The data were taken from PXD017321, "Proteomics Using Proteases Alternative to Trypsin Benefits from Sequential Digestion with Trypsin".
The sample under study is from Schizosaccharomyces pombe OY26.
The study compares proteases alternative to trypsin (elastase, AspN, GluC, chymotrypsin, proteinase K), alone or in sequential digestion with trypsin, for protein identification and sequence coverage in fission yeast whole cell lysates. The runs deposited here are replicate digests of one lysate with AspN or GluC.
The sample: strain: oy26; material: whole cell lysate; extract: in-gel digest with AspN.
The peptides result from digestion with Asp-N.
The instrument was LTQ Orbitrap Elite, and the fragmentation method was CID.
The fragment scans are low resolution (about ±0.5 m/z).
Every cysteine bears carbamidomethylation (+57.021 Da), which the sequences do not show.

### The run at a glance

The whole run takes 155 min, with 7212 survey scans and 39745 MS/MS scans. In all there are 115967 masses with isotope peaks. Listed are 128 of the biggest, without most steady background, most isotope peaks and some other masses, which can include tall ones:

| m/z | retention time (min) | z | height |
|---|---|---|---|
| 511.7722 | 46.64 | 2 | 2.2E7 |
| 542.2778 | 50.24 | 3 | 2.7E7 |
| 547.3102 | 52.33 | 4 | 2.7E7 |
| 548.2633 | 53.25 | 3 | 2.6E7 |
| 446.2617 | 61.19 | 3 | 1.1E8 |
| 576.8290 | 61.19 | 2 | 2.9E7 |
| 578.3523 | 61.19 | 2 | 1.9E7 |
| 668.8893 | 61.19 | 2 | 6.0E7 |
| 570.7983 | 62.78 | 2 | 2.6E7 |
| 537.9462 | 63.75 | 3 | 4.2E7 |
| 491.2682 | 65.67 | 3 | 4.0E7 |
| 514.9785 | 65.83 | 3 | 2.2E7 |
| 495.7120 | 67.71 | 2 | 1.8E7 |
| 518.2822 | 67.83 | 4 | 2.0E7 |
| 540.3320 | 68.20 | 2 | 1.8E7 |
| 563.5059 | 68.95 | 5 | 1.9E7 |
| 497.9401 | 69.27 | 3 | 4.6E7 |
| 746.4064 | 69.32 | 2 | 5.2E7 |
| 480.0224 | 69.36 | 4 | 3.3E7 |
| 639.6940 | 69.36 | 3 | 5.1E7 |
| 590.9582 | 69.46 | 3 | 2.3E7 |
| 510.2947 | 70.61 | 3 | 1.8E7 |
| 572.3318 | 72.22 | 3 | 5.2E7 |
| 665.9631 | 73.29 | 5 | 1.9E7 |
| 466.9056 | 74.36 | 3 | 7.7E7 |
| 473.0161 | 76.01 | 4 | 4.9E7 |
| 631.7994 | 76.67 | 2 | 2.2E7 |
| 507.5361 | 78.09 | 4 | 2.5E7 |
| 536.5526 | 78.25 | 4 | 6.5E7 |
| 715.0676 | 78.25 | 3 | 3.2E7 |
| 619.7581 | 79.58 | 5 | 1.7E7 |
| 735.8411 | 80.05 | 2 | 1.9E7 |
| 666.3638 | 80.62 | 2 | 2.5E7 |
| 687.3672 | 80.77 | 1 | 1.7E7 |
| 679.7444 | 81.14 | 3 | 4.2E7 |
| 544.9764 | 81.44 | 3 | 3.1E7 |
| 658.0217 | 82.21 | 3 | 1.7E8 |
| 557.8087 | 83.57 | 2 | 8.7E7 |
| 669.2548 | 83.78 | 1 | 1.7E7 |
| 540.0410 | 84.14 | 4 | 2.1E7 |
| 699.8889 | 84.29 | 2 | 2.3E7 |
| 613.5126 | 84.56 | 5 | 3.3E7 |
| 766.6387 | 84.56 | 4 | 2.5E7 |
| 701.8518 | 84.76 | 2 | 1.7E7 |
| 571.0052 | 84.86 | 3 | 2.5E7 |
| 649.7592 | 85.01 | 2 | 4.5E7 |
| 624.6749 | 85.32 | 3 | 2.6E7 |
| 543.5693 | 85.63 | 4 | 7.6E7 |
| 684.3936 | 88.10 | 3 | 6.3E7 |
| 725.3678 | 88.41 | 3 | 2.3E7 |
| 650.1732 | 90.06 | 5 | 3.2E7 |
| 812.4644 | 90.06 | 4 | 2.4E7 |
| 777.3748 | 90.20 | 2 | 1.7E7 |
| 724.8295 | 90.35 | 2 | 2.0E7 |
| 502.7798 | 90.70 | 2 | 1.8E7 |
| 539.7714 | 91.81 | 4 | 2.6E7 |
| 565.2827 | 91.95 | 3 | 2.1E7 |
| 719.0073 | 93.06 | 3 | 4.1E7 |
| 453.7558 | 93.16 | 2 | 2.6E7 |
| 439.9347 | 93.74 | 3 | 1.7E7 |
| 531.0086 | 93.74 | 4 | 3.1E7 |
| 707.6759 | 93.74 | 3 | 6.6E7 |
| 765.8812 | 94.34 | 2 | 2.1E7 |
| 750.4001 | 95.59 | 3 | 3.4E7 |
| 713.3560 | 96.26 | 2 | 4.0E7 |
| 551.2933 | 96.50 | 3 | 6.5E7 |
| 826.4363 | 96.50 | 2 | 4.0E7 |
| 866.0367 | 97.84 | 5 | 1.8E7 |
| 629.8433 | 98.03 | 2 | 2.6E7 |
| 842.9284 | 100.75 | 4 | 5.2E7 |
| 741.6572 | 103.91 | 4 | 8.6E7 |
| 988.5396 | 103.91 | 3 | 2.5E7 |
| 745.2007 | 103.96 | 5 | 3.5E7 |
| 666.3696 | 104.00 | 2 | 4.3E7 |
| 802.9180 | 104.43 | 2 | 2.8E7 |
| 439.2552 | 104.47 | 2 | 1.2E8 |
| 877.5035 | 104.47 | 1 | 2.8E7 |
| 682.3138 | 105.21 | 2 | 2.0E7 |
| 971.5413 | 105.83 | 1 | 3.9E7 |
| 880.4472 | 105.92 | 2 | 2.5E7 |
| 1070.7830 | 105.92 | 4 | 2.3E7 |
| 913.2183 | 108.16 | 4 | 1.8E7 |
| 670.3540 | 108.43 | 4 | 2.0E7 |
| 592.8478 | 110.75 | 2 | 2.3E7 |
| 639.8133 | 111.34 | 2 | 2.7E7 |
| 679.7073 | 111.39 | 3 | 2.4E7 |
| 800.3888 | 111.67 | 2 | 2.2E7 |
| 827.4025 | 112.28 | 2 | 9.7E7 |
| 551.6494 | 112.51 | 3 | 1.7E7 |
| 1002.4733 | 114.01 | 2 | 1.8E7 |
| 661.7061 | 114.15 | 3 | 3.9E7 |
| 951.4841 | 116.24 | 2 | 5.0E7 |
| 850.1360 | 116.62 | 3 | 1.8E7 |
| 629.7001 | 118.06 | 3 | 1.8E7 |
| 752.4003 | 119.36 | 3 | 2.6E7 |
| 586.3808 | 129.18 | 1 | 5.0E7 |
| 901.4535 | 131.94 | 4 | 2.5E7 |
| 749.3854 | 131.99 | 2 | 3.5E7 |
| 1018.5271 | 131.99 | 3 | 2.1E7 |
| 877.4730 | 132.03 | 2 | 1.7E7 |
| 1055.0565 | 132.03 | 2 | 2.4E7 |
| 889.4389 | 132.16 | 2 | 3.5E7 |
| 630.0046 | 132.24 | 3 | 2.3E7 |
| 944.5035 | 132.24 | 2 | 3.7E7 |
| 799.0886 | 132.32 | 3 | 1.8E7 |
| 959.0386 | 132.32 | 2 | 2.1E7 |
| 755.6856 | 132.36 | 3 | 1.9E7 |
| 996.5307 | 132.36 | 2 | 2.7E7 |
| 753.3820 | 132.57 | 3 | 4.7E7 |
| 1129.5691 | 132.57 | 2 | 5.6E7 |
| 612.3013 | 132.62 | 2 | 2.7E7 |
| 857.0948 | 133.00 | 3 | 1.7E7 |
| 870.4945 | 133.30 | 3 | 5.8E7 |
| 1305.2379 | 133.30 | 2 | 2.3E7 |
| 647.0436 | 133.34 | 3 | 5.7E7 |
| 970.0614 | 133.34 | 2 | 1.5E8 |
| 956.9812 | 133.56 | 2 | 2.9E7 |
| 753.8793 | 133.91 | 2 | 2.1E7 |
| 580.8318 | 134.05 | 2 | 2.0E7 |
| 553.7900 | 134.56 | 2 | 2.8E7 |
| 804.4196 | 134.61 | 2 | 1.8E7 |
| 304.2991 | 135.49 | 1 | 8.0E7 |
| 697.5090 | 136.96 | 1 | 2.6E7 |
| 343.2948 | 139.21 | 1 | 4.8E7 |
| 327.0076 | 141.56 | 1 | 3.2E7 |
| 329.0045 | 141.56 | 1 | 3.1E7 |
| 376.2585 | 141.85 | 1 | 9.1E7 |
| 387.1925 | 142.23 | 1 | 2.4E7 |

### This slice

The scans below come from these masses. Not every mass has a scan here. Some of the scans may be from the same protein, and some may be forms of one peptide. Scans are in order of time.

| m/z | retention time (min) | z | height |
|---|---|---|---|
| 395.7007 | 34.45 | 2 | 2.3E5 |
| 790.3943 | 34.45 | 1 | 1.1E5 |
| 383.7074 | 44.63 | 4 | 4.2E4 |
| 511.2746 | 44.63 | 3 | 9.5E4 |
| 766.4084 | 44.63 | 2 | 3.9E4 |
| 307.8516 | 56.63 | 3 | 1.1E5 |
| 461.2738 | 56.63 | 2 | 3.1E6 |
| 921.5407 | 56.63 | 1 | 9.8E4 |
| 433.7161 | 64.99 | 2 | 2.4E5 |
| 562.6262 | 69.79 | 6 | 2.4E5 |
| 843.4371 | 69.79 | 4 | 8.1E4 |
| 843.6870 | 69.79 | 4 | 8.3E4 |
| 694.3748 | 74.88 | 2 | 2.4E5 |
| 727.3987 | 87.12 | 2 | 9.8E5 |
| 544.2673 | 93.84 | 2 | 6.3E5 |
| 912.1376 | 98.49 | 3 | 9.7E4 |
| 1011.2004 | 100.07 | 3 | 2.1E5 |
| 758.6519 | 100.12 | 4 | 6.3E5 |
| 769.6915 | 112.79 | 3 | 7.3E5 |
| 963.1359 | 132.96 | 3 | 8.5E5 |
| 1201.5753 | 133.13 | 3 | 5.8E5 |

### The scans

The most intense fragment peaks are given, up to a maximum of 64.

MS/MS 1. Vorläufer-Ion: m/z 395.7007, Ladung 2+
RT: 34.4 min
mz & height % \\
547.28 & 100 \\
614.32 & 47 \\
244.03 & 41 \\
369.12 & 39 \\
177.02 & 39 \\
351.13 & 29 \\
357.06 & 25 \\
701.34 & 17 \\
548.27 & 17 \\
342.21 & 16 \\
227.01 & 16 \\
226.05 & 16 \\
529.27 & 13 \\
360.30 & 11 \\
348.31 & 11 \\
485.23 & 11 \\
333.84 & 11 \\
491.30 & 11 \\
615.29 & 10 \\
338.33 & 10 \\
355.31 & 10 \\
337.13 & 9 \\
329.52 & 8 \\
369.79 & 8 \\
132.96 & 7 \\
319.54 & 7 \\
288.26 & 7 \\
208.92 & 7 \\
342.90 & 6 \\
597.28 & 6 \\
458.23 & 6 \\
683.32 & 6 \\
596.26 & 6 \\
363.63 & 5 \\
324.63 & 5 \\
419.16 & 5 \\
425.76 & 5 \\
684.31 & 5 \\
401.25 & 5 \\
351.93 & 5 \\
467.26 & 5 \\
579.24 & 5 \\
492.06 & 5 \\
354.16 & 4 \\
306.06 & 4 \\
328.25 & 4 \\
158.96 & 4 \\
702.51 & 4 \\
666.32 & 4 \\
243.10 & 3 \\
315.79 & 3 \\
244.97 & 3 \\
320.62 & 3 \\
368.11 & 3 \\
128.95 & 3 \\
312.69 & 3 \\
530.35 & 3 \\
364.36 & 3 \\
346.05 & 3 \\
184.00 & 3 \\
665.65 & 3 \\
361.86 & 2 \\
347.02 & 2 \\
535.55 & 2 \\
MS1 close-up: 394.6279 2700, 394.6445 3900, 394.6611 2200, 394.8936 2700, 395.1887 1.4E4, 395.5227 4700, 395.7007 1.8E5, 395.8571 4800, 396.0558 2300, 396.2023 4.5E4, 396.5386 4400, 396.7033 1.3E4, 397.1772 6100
Best hit: DQKLESA
Assignment confidence: secure
Fragment matches:
177.02: y2
226.05: b2-H2O
227.01: b2-NH3
244.03: b2
306.06: y3
338.33: y6^2
351.13: b6^2
354.16: b3-H2O
401.25: y4-H2O
419.16: y4
467.26: b4-H2O
485.23: b4
529.27: y5-H2O
547.28: y5
548.27: y5 13C
596.26: b5-H2O
597.28: b5-NH3
614.32: b5
615.29: b5 13C
683.32: b6-H2O
701.34: b6
702.51: b6 13C

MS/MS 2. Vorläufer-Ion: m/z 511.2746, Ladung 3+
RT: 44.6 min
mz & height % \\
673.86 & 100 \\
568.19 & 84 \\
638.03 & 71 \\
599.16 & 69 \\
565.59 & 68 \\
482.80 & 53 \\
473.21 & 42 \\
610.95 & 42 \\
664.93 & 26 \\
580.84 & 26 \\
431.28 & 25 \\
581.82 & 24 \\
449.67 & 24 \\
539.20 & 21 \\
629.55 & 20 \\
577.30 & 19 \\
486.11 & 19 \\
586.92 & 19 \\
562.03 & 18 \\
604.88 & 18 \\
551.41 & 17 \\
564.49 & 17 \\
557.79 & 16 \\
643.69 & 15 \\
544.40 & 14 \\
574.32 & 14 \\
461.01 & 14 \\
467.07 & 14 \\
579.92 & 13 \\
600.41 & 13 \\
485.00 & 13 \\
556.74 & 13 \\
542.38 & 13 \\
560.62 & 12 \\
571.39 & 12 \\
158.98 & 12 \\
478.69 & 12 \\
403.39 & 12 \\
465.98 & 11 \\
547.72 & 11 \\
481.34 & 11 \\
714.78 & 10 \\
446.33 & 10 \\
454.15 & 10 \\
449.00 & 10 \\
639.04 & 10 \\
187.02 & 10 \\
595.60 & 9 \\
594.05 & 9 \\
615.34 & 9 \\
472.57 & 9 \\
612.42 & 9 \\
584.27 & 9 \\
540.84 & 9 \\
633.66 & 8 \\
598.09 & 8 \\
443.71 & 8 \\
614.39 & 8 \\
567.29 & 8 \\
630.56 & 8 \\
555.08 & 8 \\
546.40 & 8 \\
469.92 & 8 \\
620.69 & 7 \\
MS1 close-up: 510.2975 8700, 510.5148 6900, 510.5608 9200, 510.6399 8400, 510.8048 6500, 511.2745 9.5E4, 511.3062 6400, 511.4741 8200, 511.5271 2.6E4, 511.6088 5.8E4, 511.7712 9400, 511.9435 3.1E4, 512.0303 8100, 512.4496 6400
Best hit: DAANGRAFNALKQR
Assignment confidence: probable
Fragment matches:
158.98: a2
187.02: b2
431.28: y3
473.21: y13^3
544.40: y4
551.41: b11^2
567.29: b6-H2O
568.19: b6-NH3
580.84: y10^2
615.34: y5 or b12^2
638.03: y11^2
673.86: y12^2

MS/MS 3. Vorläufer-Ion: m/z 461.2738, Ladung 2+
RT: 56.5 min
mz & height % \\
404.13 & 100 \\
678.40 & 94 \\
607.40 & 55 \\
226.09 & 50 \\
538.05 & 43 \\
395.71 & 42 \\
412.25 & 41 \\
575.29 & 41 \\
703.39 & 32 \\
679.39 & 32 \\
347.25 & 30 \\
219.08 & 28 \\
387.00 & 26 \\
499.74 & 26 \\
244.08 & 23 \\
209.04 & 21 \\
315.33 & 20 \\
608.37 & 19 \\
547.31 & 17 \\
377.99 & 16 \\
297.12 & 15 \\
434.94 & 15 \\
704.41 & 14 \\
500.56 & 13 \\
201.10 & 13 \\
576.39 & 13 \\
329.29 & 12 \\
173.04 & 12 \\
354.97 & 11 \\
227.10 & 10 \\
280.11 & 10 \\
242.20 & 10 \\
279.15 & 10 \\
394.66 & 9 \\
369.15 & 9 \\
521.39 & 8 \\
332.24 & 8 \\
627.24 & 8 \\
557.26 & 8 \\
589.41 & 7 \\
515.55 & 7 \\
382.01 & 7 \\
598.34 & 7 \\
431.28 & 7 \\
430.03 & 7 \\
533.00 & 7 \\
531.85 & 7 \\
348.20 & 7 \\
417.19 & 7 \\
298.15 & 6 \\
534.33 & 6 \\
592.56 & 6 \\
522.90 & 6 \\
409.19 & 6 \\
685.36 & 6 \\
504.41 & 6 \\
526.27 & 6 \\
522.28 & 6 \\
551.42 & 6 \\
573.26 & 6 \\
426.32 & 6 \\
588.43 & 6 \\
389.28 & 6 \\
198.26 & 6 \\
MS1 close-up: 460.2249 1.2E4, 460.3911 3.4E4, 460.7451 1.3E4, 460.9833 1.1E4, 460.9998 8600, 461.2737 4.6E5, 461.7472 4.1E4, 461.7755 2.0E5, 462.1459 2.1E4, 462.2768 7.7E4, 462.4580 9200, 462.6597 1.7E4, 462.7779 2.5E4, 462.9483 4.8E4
Best hit: DKAFIKSL
Assignment confidence: secure
Fragment matches:
201.10: y2-H2O
219.08: y2
226.09: b2-H2O
244.08: b2
297.12: b3-H2O
347.25: y3
395.71: b7^2
547.31: a5
557.26: b5-H2O
575.29: b5
576.39: b5 13C
589.41: y5-H2O
607.40: y5
608.37: y5 13C
678.40: y6
679.39: y6 13C
685.36: b6-H2O
703.39: b6
704.41: b6 13C

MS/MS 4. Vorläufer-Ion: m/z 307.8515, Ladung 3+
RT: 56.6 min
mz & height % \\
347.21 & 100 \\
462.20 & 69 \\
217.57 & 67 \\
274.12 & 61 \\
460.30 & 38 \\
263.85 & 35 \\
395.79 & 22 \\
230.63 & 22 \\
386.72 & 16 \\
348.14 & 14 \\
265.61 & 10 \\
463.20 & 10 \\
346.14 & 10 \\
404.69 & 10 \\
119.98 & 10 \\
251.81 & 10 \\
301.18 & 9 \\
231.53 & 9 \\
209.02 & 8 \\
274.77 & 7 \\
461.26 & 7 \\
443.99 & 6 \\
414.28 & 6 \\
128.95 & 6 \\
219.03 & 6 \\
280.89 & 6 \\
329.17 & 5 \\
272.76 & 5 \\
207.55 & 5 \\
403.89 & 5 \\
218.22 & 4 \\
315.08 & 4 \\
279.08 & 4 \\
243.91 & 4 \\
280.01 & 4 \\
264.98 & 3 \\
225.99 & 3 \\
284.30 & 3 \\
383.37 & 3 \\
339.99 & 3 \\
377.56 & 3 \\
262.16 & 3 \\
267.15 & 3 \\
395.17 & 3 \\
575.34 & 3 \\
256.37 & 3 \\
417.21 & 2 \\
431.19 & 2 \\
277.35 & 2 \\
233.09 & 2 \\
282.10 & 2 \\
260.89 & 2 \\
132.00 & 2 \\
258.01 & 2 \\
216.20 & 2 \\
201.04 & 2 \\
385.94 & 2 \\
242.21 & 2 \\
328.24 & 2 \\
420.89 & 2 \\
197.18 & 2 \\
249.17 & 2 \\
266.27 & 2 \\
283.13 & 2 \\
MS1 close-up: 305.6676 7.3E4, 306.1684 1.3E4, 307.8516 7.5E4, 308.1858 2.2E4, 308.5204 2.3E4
The same neutral mass as scan 3, at another charge and at about the same time. The peaks in common include scan 3's b5, b7^2, y2 and y3.
Best hit: DKAFIKSL
Assignment confidence: secure
Fragment matches:
119.98: Imm-F
219.03: y2
230.63: y4^2
315.08: b3
347.21: y3
386.72: b7-H2O^2
395.79: b7^2
460.30: y4
461.26: y4 13C
462.20: b4
463.20: b4 13C
575.34: b5

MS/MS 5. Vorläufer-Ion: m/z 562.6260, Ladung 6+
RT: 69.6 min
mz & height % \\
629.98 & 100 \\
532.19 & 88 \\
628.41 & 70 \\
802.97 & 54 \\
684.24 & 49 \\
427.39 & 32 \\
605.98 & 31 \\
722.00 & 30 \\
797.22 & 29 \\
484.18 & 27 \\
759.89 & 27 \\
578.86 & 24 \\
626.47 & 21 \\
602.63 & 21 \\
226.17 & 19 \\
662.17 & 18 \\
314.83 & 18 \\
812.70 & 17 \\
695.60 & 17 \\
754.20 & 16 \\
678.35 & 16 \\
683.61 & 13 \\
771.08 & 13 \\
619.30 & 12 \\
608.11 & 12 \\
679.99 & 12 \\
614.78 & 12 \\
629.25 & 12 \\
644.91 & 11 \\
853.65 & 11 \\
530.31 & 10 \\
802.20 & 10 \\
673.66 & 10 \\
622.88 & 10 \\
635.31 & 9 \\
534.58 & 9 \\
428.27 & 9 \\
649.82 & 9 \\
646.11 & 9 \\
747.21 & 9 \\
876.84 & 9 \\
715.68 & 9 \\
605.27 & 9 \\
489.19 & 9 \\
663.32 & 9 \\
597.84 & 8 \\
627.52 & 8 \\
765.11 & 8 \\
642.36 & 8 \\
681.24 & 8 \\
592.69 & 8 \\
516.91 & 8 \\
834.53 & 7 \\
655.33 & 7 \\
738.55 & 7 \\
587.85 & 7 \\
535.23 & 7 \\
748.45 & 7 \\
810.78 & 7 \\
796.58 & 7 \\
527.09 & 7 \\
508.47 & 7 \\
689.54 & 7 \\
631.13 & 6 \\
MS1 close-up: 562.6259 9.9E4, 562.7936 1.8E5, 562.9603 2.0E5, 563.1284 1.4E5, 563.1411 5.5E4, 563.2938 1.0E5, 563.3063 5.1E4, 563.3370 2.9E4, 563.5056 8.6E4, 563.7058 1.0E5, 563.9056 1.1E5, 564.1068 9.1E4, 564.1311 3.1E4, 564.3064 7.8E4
Best hit: DIDRYRKDPEGFMKPAELNEIPKPAGKAGQ
Assignment confidence: probable
Fragment matches:
314.83: y7^2
427.39: y9^2
508.47: y15^3
532.19: b8^2
628.41: y7
629.25: y7 13C
644.91: b10^2
810.78: y16^2
853.65: y9

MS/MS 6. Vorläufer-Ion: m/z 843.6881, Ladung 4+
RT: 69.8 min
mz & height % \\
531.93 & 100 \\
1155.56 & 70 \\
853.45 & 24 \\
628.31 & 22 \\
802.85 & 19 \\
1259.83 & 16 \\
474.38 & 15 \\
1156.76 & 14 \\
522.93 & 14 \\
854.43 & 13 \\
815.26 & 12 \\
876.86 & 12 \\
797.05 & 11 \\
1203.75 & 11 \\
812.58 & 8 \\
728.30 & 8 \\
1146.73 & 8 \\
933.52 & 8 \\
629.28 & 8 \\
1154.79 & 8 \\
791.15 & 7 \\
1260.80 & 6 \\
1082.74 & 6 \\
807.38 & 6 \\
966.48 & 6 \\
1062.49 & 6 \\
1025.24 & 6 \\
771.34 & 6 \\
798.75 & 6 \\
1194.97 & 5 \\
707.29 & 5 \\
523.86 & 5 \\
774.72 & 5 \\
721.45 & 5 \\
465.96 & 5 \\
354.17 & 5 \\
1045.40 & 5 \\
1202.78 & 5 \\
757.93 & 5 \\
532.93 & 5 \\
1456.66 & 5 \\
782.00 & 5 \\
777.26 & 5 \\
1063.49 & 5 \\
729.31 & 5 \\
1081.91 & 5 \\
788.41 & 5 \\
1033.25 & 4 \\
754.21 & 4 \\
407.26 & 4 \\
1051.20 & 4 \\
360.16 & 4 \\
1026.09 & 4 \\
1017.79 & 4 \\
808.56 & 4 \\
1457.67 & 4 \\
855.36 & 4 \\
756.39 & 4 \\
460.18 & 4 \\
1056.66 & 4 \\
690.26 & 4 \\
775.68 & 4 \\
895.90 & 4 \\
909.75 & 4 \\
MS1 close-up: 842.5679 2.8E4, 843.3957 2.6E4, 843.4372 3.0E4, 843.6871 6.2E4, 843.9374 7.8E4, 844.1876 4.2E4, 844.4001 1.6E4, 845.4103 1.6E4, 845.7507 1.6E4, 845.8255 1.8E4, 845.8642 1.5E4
Best hit: DIDRYRKDPEGFMKPAELNEIPKPAGKAGQ at M+1
Assignment confidence: probable
Fragment matches:
460.18: y5
474.38: b7^2
522.93: b8-H2O^2
531.93: b8^2
628.31: y7
629.28: y7 13C
756.39: y8
802.85: y23-H2O^3 or b20^3
812.58: b13^2
853.45: y9
854.43: y9 13C
876.86: b14^2
966.48: y10
1025.24: b17^2
1062.49: b8
1063.49: b8 13C
1155.56: y22^2
1259.83: b21^2

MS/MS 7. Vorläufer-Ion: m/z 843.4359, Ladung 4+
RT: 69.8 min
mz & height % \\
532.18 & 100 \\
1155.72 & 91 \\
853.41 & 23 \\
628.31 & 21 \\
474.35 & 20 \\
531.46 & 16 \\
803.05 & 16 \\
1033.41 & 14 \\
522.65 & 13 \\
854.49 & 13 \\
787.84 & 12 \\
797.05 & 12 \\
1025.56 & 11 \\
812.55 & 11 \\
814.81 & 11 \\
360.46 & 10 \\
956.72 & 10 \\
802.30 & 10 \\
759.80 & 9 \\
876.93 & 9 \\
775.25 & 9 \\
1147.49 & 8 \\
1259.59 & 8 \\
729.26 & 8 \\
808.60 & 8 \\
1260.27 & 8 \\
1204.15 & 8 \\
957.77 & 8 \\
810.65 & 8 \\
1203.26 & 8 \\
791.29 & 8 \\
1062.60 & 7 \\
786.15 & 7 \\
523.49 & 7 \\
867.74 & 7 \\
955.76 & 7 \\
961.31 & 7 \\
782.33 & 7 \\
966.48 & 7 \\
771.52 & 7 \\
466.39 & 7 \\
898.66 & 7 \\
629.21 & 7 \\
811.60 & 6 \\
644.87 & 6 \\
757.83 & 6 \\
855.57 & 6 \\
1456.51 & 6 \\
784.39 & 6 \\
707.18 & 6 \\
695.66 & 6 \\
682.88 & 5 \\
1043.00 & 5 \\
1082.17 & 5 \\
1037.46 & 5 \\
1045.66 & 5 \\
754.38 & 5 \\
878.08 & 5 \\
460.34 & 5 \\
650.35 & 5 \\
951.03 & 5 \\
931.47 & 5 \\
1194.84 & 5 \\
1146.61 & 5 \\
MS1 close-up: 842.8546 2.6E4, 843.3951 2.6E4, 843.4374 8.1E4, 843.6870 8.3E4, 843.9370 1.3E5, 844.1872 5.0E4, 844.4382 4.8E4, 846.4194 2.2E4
Same neutral mass as scan 5, in a different charge state and at about the same time. The peaks in common include that scan's b8^2, b10^2, y7, y9 and y16^2.
Best hit: DIDRYRKDPEGFMKPAELNEIPKPAGKAGQ
Assignment confidence: probable
Fragment matches:
460.34: y5
474.35: b7^2
531.46: y6
532.18: b8^2
628.31: y7
629.21: y7 13C
644.87: b10^2
759.80: b19^3
810.65: y16^2
812.55: b13^2
853.41: y9
854.49: y9 13C
876.93: b14^2
966.48: y10
1062.60: b8
1203.26: b20^2
1259.59: b21^2
1456.51: b25^2

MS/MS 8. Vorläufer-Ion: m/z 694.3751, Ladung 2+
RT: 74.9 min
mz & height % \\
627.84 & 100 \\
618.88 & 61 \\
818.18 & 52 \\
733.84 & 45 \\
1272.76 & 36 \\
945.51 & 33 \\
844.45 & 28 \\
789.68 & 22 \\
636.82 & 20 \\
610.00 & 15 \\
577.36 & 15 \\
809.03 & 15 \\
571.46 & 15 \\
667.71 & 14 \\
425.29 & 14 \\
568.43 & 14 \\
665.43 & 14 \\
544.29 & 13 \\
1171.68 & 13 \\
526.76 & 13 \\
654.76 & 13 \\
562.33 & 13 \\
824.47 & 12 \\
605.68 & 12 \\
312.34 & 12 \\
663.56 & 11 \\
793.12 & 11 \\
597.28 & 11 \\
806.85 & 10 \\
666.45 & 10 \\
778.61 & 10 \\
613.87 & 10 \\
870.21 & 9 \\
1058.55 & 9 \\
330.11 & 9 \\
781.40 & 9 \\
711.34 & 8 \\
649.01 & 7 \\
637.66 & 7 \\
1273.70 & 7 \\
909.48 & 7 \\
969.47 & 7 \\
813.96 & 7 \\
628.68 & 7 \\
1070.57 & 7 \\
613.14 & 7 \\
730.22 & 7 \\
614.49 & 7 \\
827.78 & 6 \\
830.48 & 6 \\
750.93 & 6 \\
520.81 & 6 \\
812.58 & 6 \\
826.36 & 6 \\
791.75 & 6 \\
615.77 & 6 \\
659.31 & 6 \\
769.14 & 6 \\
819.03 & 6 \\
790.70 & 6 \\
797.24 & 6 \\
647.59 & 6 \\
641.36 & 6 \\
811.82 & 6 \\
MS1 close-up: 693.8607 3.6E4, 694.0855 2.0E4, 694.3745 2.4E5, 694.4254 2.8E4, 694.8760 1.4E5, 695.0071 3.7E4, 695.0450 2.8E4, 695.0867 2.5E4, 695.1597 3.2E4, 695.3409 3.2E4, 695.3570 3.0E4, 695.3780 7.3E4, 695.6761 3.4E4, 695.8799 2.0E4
Best hit: DLTITPRATTTTP
Assignment confidence: probable
Fragment matches:
330.11: b3
425.29: b4-H2O
520.81: y10-H2O^2
544.29: b5
571.46: y11-H2O^2
627.84: y12-H2O^2 or b12-H2O^2
636.82: y12^2 or b12^2
641.36: b6
844.45: y8
945.51: y9
969.47: b9
1058.55: y10
1070.57: b10
1171.68: b11
1272.76: y12
1273.70: y12 13C

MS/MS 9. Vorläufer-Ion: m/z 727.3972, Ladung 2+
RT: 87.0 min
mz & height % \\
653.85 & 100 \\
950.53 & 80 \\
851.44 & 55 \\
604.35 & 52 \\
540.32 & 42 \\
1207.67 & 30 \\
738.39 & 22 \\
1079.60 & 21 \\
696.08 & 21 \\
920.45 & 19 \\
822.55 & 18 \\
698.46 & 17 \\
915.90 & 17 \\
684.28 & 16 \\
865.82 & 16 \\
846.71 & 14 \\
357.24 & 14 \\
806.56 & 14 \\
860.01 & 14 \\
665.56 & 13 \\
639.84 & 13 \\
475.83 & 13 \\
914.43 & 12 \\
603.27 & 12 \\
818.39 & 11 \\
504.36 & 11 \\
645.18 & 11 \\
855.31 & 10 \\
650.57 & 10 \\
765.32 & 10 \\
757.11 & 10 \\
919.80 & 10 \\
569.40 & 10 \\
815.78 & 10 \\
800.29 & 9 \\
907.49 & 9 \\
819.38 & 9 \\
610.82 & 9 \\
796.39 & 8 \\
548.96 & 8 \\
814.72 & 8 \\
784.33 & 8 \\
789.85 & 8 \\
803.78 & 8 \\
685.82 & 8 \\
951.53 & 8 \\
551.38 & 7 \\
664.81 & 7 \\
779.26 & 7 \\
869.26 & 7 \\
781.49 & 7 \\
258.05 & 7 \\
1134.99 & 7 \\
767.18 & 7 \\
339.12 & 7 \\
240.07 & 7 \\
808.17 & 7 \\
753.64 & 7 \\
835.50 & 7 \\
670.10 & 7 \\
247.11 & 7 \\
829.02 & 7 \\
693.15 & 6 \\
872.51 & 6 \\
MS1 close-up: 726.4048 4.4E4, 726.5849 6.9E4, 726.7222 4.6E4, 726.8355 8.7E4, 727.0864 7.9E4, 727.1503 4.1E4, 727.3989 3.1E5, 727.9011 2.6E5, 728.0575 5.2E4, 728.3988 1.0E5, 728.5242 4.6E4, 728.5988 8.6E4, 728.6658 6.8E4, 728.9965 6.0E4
Best hit: DANPKIVIVEQVE
Assignment confidence: secure
Fragment matches:
247.11: y2
357.24: y3-H2O
475.83: b9^2
540.32: b10^2
603.27: y5
604.35: b11^2
653.85: b12^2
670.10: y12^2
738.39: b7
851.44: b8
950.53: b9
951.53: b9 13C
1079.60: b10
1207.67: b11

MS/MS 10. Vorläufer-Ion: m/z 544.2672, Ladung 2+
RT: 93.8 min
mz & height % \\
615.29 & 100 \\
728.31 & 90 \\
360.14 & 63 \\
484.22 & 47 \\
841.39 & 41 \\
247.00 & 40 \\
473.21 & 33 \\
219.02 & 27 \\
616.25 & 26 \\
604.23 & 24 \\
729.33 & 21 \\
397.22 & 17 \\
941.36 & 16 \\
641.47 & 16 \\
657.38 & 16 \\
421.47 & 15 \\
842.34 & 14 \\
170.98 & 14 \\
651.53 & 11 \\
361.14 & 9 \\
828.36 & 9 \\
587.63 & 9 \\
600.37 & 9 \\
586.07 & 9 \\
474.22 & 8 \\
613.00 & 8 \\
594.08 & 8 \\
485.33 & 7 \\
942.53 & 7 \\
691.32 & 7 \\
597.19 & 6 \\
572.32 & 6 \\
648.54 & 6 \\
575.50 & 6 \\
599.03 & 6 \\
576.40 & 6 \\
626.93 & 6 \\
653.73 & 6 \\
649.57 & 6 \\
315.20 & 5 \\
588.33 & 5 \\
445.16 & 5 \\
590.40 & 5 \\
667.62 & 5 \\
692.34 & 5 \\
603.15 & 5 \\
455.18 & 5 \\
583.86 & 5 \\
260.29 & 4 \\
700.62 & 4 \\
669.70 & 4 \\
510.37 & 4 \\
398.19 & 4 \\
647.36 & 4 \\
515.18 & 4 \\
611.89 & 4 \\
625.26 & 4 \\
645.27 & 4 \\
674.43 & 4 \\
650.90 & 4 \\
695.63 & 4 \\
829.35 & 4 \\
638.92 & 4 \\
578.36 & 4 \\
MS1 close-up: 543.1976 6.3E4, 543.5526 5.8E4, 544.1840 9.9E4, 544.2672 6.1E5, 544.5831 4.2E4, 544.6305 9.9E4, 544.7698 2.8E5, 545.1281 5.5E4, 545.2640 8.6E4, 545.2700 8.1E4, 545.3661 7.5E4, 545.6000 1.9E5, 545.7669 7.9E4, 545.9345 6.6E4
Best hit: DMLLMSHLQ
Assignment confidence: secure
Fragment matches:
219.02: a2
247.00: b2
360.14: b3
361.14: b3 13C
397.22: y3
398.19: y3 13C
421.47: y7^2
455.18: b4-H2O
473.21: b4
474.22: b4 13C
484.22: y4
485.33: y4 13C
597.19: y5-H2O
604.23: b5
615.29: y5
616.25: y5 13C
691.32: b6
728.31: y6
729.33: y6 13C
828.36: b7
829.35: b7 13C
841.39: y7
842.34: y7 13C
941.36: b8
942.53: b8 13C

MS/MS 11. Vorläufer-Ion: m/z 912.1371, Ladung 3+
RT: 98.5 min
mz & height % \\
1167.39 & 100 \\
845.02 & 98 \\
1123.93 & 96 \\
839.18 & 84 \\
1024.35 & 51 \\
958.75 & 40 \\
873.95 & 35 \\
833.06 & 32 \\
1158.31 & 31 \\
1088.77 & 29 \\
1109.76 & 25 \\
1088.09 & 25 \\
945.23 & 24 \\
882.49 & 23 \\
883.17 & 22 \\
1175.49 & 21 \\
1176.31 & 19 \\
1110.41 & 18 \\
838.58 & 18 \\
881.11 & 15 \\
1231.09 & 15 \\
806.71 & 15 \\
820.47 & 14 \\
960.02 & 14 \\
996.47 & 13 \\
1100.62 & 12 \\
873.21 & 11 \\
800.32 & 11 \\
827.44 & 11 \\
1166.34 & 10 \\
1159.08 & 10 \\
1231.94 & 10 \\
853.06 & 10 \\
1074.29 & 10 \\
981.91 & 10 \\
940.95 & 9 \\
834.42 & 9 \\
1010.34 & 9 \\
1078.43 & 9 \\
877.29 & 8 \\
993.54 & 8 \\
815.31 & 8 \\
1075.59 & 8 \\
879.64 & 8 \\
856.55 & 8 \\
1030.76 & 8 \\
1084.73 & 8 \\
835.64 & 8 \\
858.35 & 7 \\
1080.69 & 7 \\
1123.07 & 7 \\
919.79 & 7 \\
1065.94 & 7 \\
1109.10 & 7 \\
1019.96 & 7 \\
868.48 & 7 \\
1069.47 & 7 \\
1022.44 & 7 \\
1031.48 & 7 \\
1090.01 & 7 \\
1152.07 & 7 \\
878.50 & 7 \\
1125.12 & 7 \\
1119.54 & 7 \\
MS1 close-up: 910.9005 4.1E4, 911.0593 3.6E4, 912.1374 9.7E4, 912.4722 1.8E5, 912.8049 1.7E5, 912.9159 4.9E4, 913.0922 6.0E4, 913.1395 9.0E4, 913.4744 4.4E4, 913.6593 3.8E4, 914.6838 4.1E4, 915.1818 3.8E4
Best hit: DRQLFVGPPENTREYIMQASKALA
Assignment confidence: probable
Fragment matches:
820.47: b14^2
845.02: b22^3
873.95: y23^3
958.75: b16^2
960.02: y17^2
993.54: b9-NH3
1024.35: b17^2
1088.09: b18^2
1123.93: b19^2
1158.31: b20-H2O^2
1167.39: b20^2
1231.09: b21^2

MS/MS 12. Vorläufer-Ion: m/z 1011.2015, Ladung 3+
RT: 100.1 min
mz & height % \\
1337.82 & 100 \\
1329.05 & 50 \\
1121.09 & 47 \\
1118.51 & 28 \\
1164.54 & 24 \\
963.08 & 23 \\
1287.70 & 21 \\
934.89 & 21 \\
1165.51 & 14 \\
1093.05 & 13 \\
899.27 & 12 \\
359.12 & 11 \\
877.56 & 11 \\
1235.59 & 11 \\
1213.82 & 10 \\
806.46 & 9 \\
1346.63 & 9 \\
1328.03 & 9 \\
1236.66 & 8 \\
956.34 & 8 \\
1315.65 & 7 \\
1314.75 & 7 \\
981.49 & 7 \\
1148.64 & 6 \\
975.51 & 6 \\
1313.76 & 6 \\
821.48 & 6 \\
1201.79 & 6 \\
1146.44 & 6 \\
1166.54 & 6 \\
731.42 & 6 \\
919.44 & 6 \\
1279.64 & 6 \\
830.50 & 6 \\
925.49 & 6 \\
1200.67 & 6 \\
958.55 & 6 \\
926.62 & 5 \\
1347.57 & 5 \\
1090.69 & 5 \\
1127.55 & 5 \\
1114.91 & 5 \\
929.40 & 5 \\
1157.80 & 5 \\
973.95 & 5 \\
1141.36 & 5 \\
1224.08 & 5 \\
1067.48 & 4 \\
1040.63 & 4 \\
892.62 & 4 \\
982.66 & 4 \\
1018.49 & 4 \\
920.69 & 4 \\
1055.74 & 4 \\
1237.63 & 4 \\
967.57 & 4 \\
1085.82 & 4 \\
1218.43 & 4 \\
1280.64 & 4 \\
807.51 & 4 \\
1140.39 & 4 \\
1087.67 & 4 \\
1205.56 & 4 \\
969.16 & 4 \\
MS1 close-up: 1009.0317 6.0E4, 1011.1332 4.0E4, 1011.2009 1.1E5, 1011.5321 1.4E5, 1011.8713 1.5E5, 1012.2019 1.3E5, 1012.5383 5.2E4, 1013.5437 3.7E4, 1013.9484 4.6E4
Best hit: DISTTGRVKELLGQGIQAPKFGQFTPDQ
Assignment confidence: probable
Fragment matches:
359.12: y3
731.42: b7
830.50: b8
899.27: b17^2
934.89: b18^2
958.55: b9
1067.48: y9
1087.67: b10
1093.05: y20-NH3^2 or y20-H2O^2
1121.09: b21^2
1146.44: y10-H2O
1164.54: y10
1165.51: y10 13C
1200.67: b11
1235.59: y11
1236.66: y11 13C
1313.76: b12
1346.63: y12-NH3
1347.57: y12-NH3 13C

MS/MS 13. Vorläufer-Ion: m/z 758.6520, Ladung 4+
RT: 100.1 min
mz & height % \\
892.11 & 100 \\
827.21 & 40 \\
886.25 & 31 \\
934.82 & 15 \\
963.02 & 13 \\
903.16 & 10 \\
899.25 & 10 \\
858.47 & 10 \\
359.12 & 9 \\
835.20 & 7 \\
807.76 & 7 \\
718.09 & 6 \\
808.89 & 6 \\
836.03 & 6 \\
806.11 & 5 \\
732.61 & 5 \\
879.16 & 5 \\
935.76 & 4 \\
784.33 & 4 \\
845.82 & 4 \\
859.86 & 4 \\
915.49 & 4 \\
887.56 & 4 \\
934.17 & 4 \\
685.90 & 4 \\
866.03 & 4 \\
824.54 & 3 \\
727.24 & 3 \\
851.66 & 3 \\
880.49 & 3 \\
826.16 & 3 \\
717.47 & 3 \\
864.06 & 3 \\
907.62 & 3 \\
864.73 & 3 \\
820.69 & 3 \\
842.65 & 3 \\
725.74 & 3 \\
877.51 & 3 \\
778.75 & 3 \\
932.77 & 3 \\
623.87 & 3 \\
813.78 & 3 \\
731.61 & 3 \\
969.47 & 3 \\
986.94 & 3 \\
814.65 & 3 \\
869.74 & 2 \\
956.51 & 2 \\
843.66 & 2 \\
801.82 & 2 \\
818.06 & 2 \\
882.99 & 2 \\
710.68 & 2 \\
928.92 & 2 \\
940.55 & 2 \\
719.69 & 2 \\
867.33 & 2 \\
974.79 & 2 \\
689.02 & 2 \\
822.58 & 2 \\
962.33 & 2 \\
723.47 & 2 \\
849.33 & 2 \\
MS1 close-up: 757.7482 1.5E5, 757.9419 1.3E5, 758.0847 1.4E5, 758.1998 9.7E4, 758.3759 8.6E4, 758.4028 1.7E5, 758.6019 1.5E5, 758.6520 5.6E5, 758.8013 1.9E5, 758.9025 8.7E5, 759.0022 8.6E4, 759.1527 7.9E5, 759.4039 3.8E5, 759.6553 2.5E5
Same neutral mass as scan 12, at another charge and at about the same time. The peaks in common include scan 12's b17^2, b18^2 and y3.
Best hit: DISTTGRVKELLGQGIQAPKFGQFTPDQ
Assignment confidence: probable
Fragment matches:
359.12: y3
858.47: b24^3
892.11: b25^3
899.25: b17^2
934.82: b18^2

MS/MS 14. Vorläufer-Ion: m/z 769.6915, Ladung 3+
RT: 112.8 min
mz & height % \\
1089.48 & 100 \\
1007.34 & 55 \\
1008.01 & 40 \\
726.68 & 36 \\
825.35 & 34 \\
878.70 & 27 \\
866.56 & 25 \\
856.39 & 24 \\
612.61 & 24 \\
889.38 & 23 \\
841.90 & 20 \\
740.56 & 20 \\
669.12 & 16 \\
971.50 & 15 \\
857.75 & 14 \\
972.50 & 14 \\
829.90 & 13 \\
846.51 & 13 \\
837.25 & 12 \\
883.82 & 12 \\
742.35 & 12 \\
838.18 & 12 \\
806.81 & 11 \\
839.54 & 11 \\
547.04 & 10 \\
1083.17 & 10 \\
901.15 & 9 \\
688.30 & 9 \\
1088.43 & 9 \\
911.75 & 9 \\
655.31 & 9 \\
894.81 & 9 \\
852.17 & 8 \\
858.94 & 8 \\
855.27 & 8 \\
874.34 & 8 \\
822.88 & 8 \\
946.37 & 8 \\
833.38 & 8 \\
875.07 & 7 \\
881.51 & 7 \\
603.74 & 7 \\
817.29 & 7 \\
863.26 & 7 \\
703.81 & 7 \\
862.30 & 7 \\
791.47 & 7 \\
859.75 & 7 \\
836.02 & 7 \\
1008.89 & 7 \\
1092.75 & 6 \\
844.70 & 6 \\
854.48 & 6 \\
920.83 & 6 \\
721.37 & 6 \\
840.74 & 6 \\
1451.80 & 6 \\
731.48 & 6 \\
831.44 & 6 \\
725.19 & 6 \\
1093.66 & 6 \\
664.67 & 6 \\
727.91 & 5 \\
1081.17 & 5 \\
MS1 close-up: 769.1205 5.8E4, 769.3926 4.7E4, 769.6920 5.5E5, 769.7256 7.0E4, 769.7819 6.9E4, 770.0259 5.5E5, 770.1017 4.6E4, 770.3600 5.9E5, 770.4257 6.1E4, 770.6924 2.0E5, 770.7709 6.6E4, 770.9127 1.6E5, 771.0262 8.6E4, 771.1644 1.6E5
Best hit: DDEFTRSLQMIDPHTPEYI
Assignment confidence: probable
Fragment matches:
547.04: b9^2
612.61: b10^2
669.12: b11^2
726.68: b12^2
731.48: y18^3
833.38: b7-H2O
856.39: y7
901.15: y15^2
946.37: b8-H2O
971.50: y8
1007.34: b17^2
1088.43: b18^2
1451.80: b12

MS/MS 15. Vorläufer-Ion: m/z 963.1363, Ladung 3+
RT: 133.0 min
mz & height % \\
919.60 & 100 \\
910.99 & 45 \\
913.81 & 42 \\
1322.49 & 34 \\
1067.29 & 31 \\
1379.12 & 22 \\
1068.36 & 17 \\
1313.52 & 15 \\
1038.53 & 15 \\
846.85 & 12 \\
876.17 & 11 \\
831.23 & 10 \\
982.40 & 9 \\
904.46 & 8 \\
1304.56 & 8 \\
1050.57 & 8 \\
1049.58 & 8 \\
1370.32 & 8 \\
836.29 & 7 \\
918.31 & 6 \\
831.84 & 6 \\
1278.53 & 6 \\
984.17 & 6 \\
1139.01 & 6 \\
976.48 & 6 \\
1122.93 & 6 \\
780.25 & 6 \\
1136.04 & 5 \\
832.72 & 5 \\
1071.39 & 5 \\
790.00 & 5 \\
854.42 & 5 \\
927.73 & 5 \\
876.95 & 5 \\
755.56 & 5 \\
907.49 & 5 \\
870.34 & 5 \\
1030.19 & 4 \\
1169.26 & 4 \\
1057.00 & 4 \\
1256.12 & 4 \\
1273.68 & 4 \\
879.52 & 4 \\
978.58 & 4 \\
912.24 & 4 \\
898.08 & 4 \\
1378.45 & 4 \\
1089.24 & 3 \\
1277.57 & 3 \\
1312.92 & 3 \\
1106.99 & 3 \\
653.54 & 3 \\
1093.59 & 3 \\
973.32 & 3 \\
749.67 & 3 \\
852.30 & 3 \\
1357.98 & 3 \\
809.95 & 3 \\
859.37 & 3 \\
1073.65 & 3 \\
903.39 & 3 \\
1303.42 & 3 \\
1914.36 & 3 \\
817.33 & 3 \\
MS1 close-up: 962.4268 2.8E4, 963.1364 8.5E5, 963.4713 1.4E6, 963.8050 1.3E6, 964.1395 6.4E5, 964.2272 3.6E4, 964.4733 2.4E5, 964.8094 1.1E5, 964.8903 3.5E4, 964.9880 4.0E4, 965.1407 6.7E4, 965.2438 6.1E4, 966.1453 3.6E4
Best hit: DINTGSGQYMPIDQWNAALTELHSIL
Assignment confidence: uncertain
Fragment matches:
907.49: y8-H2O
910.99: y16^2 or b16^2
918.31: b9-H2O
976.48: y17^2
978.58: y9-H2O
982.40: b18^2
1038.53: b19^2
1050.57: b10-NH3 or y10-NH3
1067.29: b10 or y10
1089.24: b20^2
1277.57: b12
1278.53: b23^2
1313.52: b24-H2O^2 or b24-NH3^2
1322.49: b24^2
1379.12: b25^2

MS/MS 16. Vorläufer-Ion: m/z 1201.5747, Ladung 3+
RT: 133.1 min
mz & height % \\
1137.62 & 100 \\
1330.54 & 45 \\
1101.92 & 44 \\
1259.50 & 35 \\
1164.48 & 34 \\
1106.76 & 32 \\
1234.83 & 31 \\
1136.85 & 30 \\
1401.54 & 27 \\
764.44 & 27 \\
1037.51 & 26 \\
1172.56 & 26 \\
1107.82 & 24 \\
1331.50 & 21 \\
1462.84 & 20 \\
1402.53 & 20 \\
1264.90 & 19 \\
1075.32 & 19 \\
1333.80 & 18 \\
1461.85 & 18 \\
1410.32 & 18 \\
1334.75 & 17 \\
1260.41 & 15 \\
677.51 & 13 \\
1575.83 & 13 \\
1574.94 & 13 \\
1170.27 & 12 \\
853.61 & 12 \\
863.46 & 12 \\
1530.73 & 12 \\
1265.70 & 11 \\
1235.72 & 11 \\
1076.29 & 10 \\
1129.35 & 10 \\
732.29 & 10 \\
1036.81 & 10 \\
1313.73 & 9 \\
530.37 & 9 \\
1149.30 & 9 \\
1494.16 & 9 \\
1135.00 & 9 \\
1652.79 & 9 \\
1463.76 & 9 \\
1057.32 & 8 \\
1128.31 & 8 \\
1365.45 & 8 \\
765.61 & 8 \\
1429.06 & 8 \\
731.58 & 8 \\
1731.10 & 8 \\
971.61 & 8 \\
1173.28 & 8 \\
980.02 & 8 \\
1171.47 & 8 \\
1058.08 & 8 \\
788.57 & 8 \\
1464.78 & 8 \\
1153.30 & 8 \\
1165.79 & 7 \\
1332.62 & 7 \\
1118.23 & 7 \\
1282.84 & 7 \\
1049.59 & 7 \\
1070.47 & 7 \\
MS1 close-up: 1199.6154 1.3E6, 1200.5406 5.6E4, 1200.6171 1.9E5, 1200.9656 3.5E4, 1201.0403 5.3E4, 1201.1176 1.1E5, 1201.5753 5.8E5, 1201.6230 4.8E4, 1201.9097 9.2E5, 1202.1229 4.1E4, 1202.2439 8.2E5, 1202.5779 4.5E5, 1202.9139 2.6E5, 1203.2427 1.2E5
Best hit: DENEEEEEAIAAAENNNGVIQVQGSVVSFLERL
Assignment confidence: secure
Fragment matches:
530.37: y4
677.51: y5
731.58: y13^2
764.44: y6
765.61: y6 13C
863.46: y7
980.02: y18^2
1037.51: y19^2
1049.59: y9
1057.32: b9-H2O
1075.32: b9
1076.29: b9 13C
1101.92: y20^2
1106.76: y10
1107.82: y10 13C
1128.31: y21-H2O^2
1136.85: y21^2
1172.56: y22^2
1234.83: y11
1235.72: y11 13C
1259.50: b11
1260.41: b11 13C
1264.90: y24^2
1330.54: b12
1331.50: b12 13C
1333.80: y12
1334.75: y12 13C
1401.54: b13
1402.53: b13 13C
1461.85: y13
1462.84: y13 13C
1494.16: y28^2
1530.73: b14
1574.94: y14
1575.83: y14 13C
1731.10: y16

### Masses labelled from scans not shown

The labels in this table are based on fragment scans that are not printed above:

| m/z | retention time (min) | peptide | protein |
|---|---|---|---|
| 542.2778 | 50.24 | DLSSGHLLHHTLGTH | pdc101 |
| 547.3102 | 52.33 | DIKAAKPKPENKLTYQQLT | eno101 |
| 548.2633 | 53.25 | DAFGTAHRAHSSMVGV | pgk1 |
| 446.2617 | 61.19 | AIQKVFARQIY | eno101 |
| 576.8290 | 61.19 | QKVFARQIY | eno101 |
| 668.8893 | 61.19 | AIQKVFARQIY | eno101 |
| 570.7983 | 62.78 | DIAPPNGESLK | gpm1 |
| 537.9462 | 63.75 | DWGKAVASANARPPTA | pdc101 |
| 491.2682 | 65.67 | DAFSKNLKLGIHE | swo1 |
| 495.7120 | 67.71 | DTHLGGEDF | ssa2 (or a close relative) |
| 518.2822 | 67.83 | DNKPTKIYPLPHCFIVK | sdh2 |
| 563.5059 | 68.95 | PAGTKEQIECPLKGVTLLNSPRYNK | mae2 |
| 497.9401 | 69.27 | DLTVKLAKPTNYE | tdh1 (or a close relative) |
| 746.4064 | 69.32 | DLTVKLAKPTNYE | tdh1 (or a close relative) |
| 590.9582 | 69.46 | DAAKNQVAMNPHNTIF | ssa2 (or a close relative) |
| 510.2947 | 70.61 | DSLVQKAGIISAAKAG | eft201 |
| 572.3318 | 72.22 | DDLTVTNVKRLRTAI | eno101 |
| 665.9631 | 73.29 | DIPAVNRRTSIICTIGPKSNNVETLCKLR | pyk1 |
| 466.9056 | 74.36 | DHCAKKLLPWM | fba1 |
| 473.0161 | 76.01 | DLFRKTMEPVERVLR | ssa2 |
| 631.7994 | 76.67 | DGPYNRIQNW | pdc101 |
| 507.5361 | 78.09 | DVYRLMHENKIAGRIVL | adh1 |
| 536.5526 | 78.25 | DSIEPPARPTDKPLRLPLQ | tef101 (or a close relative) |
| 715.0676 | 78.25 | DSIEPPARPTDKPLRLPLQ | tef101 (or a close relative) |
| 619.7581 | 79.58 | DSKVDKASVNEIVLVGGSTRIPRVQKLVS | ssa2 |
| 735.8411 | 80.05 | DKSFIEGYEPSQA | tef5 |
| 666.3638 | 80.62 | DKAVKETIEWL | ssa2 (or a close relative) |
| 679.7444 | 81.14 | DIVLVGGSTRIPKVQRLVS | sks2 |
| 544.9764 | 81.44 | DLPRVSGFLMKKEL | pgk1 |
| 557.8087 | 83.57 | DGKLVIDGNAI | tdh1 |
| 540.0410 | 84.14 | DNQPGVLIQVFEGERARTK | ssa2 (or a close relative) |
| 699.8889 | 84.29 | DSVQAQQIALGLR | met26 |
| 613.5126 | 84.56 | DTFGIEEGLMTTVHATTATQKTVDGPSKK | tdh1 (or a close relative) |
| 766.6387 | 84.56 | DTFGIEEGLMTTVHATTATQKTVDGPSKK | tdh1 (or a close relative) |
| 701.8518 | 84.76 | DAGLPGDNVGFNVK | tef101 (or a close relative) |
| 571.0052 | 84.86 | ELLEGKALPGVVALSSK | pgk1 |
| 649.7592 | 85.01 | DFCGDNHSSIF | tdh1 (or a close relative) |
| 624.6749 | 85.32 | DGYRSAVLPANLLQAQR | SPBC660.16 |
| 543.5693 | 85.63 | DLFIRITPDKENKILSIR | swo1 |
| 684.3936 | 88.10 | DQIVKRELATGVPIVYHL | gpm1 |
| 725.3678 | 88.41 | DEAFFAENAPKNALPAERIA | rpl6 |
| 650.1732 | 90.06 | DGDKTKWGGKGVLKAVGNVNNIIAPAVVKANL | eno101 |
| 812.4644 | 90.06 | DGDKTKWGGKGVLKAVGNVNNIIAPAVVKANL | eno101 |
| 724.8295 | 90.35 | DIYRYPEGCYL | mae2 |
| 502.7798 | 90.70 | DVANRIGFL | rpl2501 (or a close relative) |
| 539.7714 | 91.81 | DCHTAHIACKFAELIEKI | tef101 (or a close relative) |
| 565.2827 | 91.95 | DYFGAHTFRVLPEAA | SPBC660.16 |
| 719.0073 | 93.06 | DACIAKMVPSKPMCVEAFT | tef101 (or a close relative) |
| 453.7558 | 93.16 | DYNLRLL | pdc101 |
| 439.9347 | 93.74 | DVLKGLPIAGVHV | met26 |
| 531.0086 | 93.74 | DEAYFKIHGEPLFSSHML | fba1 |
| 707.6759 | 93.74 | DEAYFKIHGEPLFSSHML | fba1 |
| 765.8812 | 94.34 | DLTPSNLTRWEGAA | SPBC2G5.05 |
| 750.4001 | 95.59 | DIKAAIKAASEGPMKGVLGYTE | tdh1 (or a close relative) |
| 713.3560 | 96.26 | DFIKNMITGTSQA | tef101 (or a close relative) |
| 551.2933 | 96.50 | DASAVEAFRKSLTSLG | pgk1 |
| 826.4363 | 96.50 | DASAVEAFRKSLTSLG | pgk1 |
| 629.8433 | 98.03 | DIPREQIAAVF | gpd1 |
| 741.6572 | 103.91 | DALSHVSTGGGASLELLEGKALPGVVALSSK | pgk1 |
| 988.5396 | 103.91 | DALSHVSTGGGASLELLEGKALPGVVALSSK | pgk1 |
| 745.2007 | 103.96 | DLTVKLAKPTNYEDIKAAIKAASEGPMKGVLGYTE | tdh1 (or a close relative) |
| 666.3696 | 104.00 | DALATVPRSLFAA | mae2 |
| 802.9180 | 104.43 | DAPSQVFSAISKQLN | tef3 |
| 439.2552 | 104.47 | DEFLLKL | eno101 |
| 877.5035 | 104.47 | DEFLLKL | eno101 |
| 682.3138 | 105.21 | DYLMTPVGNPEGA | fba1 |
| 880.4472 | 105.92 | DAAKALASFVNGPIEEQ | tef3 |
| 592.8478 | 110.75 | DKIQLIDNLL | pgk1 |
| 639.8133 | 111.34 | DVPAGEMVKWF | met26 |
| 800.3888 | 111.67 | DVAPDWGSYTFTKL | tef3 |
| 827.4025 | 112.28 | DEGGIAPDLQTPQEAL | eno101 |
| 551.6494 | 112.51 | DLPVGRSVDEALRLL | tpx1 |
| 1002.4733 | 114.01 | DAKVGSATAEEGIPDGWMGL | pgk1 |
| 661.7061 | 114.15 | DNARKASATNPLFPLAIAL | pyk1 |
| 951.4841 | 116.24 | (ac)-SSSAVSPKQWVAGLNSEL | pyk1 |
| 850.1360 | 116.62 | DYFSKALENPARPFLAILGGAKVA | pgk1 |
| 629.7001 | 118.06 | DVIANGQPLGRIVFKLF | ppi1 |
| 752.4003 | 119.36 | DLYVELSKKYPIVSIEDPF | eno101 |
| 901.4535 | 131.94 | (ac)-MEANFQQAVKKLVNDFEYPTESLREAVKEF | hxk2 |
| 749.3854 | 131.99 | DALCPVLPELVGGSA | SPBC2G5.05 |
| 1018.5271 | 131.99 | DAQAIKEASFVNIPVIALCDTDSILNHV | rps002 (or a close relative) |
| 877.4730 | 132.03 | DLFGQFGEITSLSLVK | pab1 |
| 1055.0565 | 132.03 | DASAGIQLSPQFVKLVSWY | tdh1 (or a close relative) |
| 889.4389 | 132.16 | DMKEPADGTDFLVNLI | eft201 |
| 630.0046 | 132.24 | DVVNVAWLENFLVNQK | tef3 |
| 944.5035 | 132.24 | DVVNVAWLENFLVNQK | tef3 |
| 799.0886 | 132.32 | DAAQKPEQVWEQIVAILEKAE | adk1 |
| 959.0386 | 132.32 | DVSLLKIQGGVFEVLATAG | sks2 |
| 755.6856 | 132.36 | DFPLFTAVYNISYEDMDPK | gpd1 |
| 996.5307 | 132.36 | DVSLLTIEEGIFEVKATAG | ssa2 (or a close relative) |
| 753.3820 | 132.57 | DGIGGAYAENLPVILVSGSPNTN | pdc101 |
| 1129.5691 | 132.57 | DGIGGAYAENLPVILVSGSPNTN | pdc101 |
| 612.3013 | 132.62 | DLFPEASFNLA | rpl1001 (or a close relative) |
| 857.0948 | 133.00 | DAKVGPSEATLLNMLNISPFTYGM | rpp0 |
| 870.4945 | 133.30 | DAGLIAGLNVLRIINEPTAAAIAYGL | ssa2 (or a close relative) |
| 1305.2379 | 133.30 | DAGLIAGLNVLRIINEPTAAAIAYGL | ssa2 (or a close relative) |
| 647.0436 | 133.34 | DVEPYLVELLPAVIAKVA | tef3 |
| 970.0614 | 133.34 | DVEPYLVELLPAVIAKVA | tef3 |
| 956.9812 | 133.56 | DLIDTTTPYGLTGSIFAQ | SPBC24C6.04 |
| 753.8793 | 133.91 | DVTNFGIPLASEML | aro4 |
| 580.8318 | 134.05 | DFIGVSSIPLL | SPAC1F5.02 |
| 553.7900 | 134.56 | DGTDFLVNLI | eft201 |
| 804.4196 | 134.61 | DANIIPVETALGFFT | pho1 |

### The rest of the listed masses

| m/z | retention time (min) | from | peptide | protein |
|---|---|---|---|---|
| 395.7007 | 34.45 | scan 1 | DQKLESA | nip1 |
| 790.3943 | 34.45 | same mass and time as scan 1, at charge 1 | DQKLESA | nip1 |
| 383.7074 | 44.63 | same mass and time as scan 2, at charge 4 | DAANGRAFNALKQR | nip1 |
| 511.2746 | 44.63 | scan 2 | DAANGRAFNALKQR | nip1 |
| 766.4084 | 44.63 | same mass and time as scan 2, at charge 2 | DAANGRAFNALKQR | nip1 |
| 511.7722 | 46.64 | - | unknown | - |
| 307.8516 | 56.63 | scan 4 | DKAFIKSL | nip1 |
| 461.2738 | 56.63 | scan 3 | DKAFIKSL | nip1 |
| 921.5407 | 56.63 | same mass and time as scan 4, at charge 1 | DKAFIKSL | nip1 |
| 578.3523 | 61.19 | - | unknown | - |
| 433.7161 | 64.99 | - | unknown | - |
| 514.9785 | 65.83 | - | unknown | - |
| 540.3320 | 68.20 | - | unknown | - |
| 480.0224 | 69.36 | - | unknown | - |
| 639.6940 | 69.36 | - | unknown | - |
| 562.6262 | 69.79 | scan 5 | DIDRYRKDPEGFMKPAELNEIPKPAGKAGQ | nip1 |
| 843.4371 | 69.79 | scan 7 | DIDRYRKDPEGFMKPAELNEIPKPAGKAGQ | nip1 |
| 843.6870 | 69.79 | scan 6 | DIDRYRKDPEGFMKPAELNEIPKPAGKAGQ at M+1 | nip1 |
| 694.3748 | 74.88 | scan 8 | DLTITPRATTTTP | nip1 |
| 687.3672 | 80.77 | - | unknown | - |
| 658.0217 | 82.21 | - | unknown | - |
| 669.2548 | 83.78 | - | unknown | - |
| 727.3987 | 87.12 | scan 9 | DANPKIVIVEQVE | nip1 |
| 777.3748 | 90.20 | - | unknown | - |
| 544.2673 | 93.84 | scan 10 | DMLLMSHLQ | nip1 |
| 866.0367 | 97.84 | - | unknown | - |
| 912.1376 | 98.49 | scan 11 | DRQLFVGPPENTREYIMQASKALA | nip1 |
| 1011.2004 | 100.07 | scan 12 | DISTTGRVKELLGQGIQAPKFGQFTPDQ | nip1 |
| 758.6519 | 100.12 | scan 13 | DISTTGRVKELLGQGIQAPKFGQFTPDQ | nip1 |
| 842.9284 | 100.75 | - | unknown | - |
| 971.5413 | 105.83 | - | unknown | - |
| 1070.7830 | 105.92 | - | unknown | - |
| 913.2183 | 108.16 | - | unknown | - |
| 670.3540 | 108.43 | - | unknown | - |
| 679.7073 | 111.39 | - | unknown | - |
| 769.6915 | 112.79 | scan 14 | DDEFTRSLQMIDPHTPEYI | nip1 |
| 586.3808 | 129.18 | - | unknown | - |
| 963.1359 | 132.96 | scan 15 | DINTGSGQYMPIDQWNAALTELHSIL (uncertain) | nip1, if the peptide is right |
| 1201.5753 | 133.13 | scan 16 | DENEEEEEAIAAAENNNGVIQVQGSVVSFLERL | nip1 |
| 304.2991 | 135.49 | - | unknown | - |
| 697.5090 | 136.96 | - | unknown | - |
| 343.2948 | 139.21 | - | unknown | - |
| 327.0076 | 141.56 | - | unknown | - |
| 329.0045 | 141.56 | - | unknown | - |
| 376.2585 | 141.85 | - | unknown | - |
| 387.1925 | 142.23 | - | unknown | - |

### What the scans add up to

- Scans 1, 2, 3, 4, 5, 6, 7, 8, 9, 10, 11, 12, 13, 14 and 16: 11 peptides of Eukaryotic translation initiation factor 3 subunit C (nip1, O14164). These scans cover residues 234-262, 273-302, 413-477, 541-553, 595-603, 643-670 and 733-756 of its 918 residues. Scan 15 may belong here too.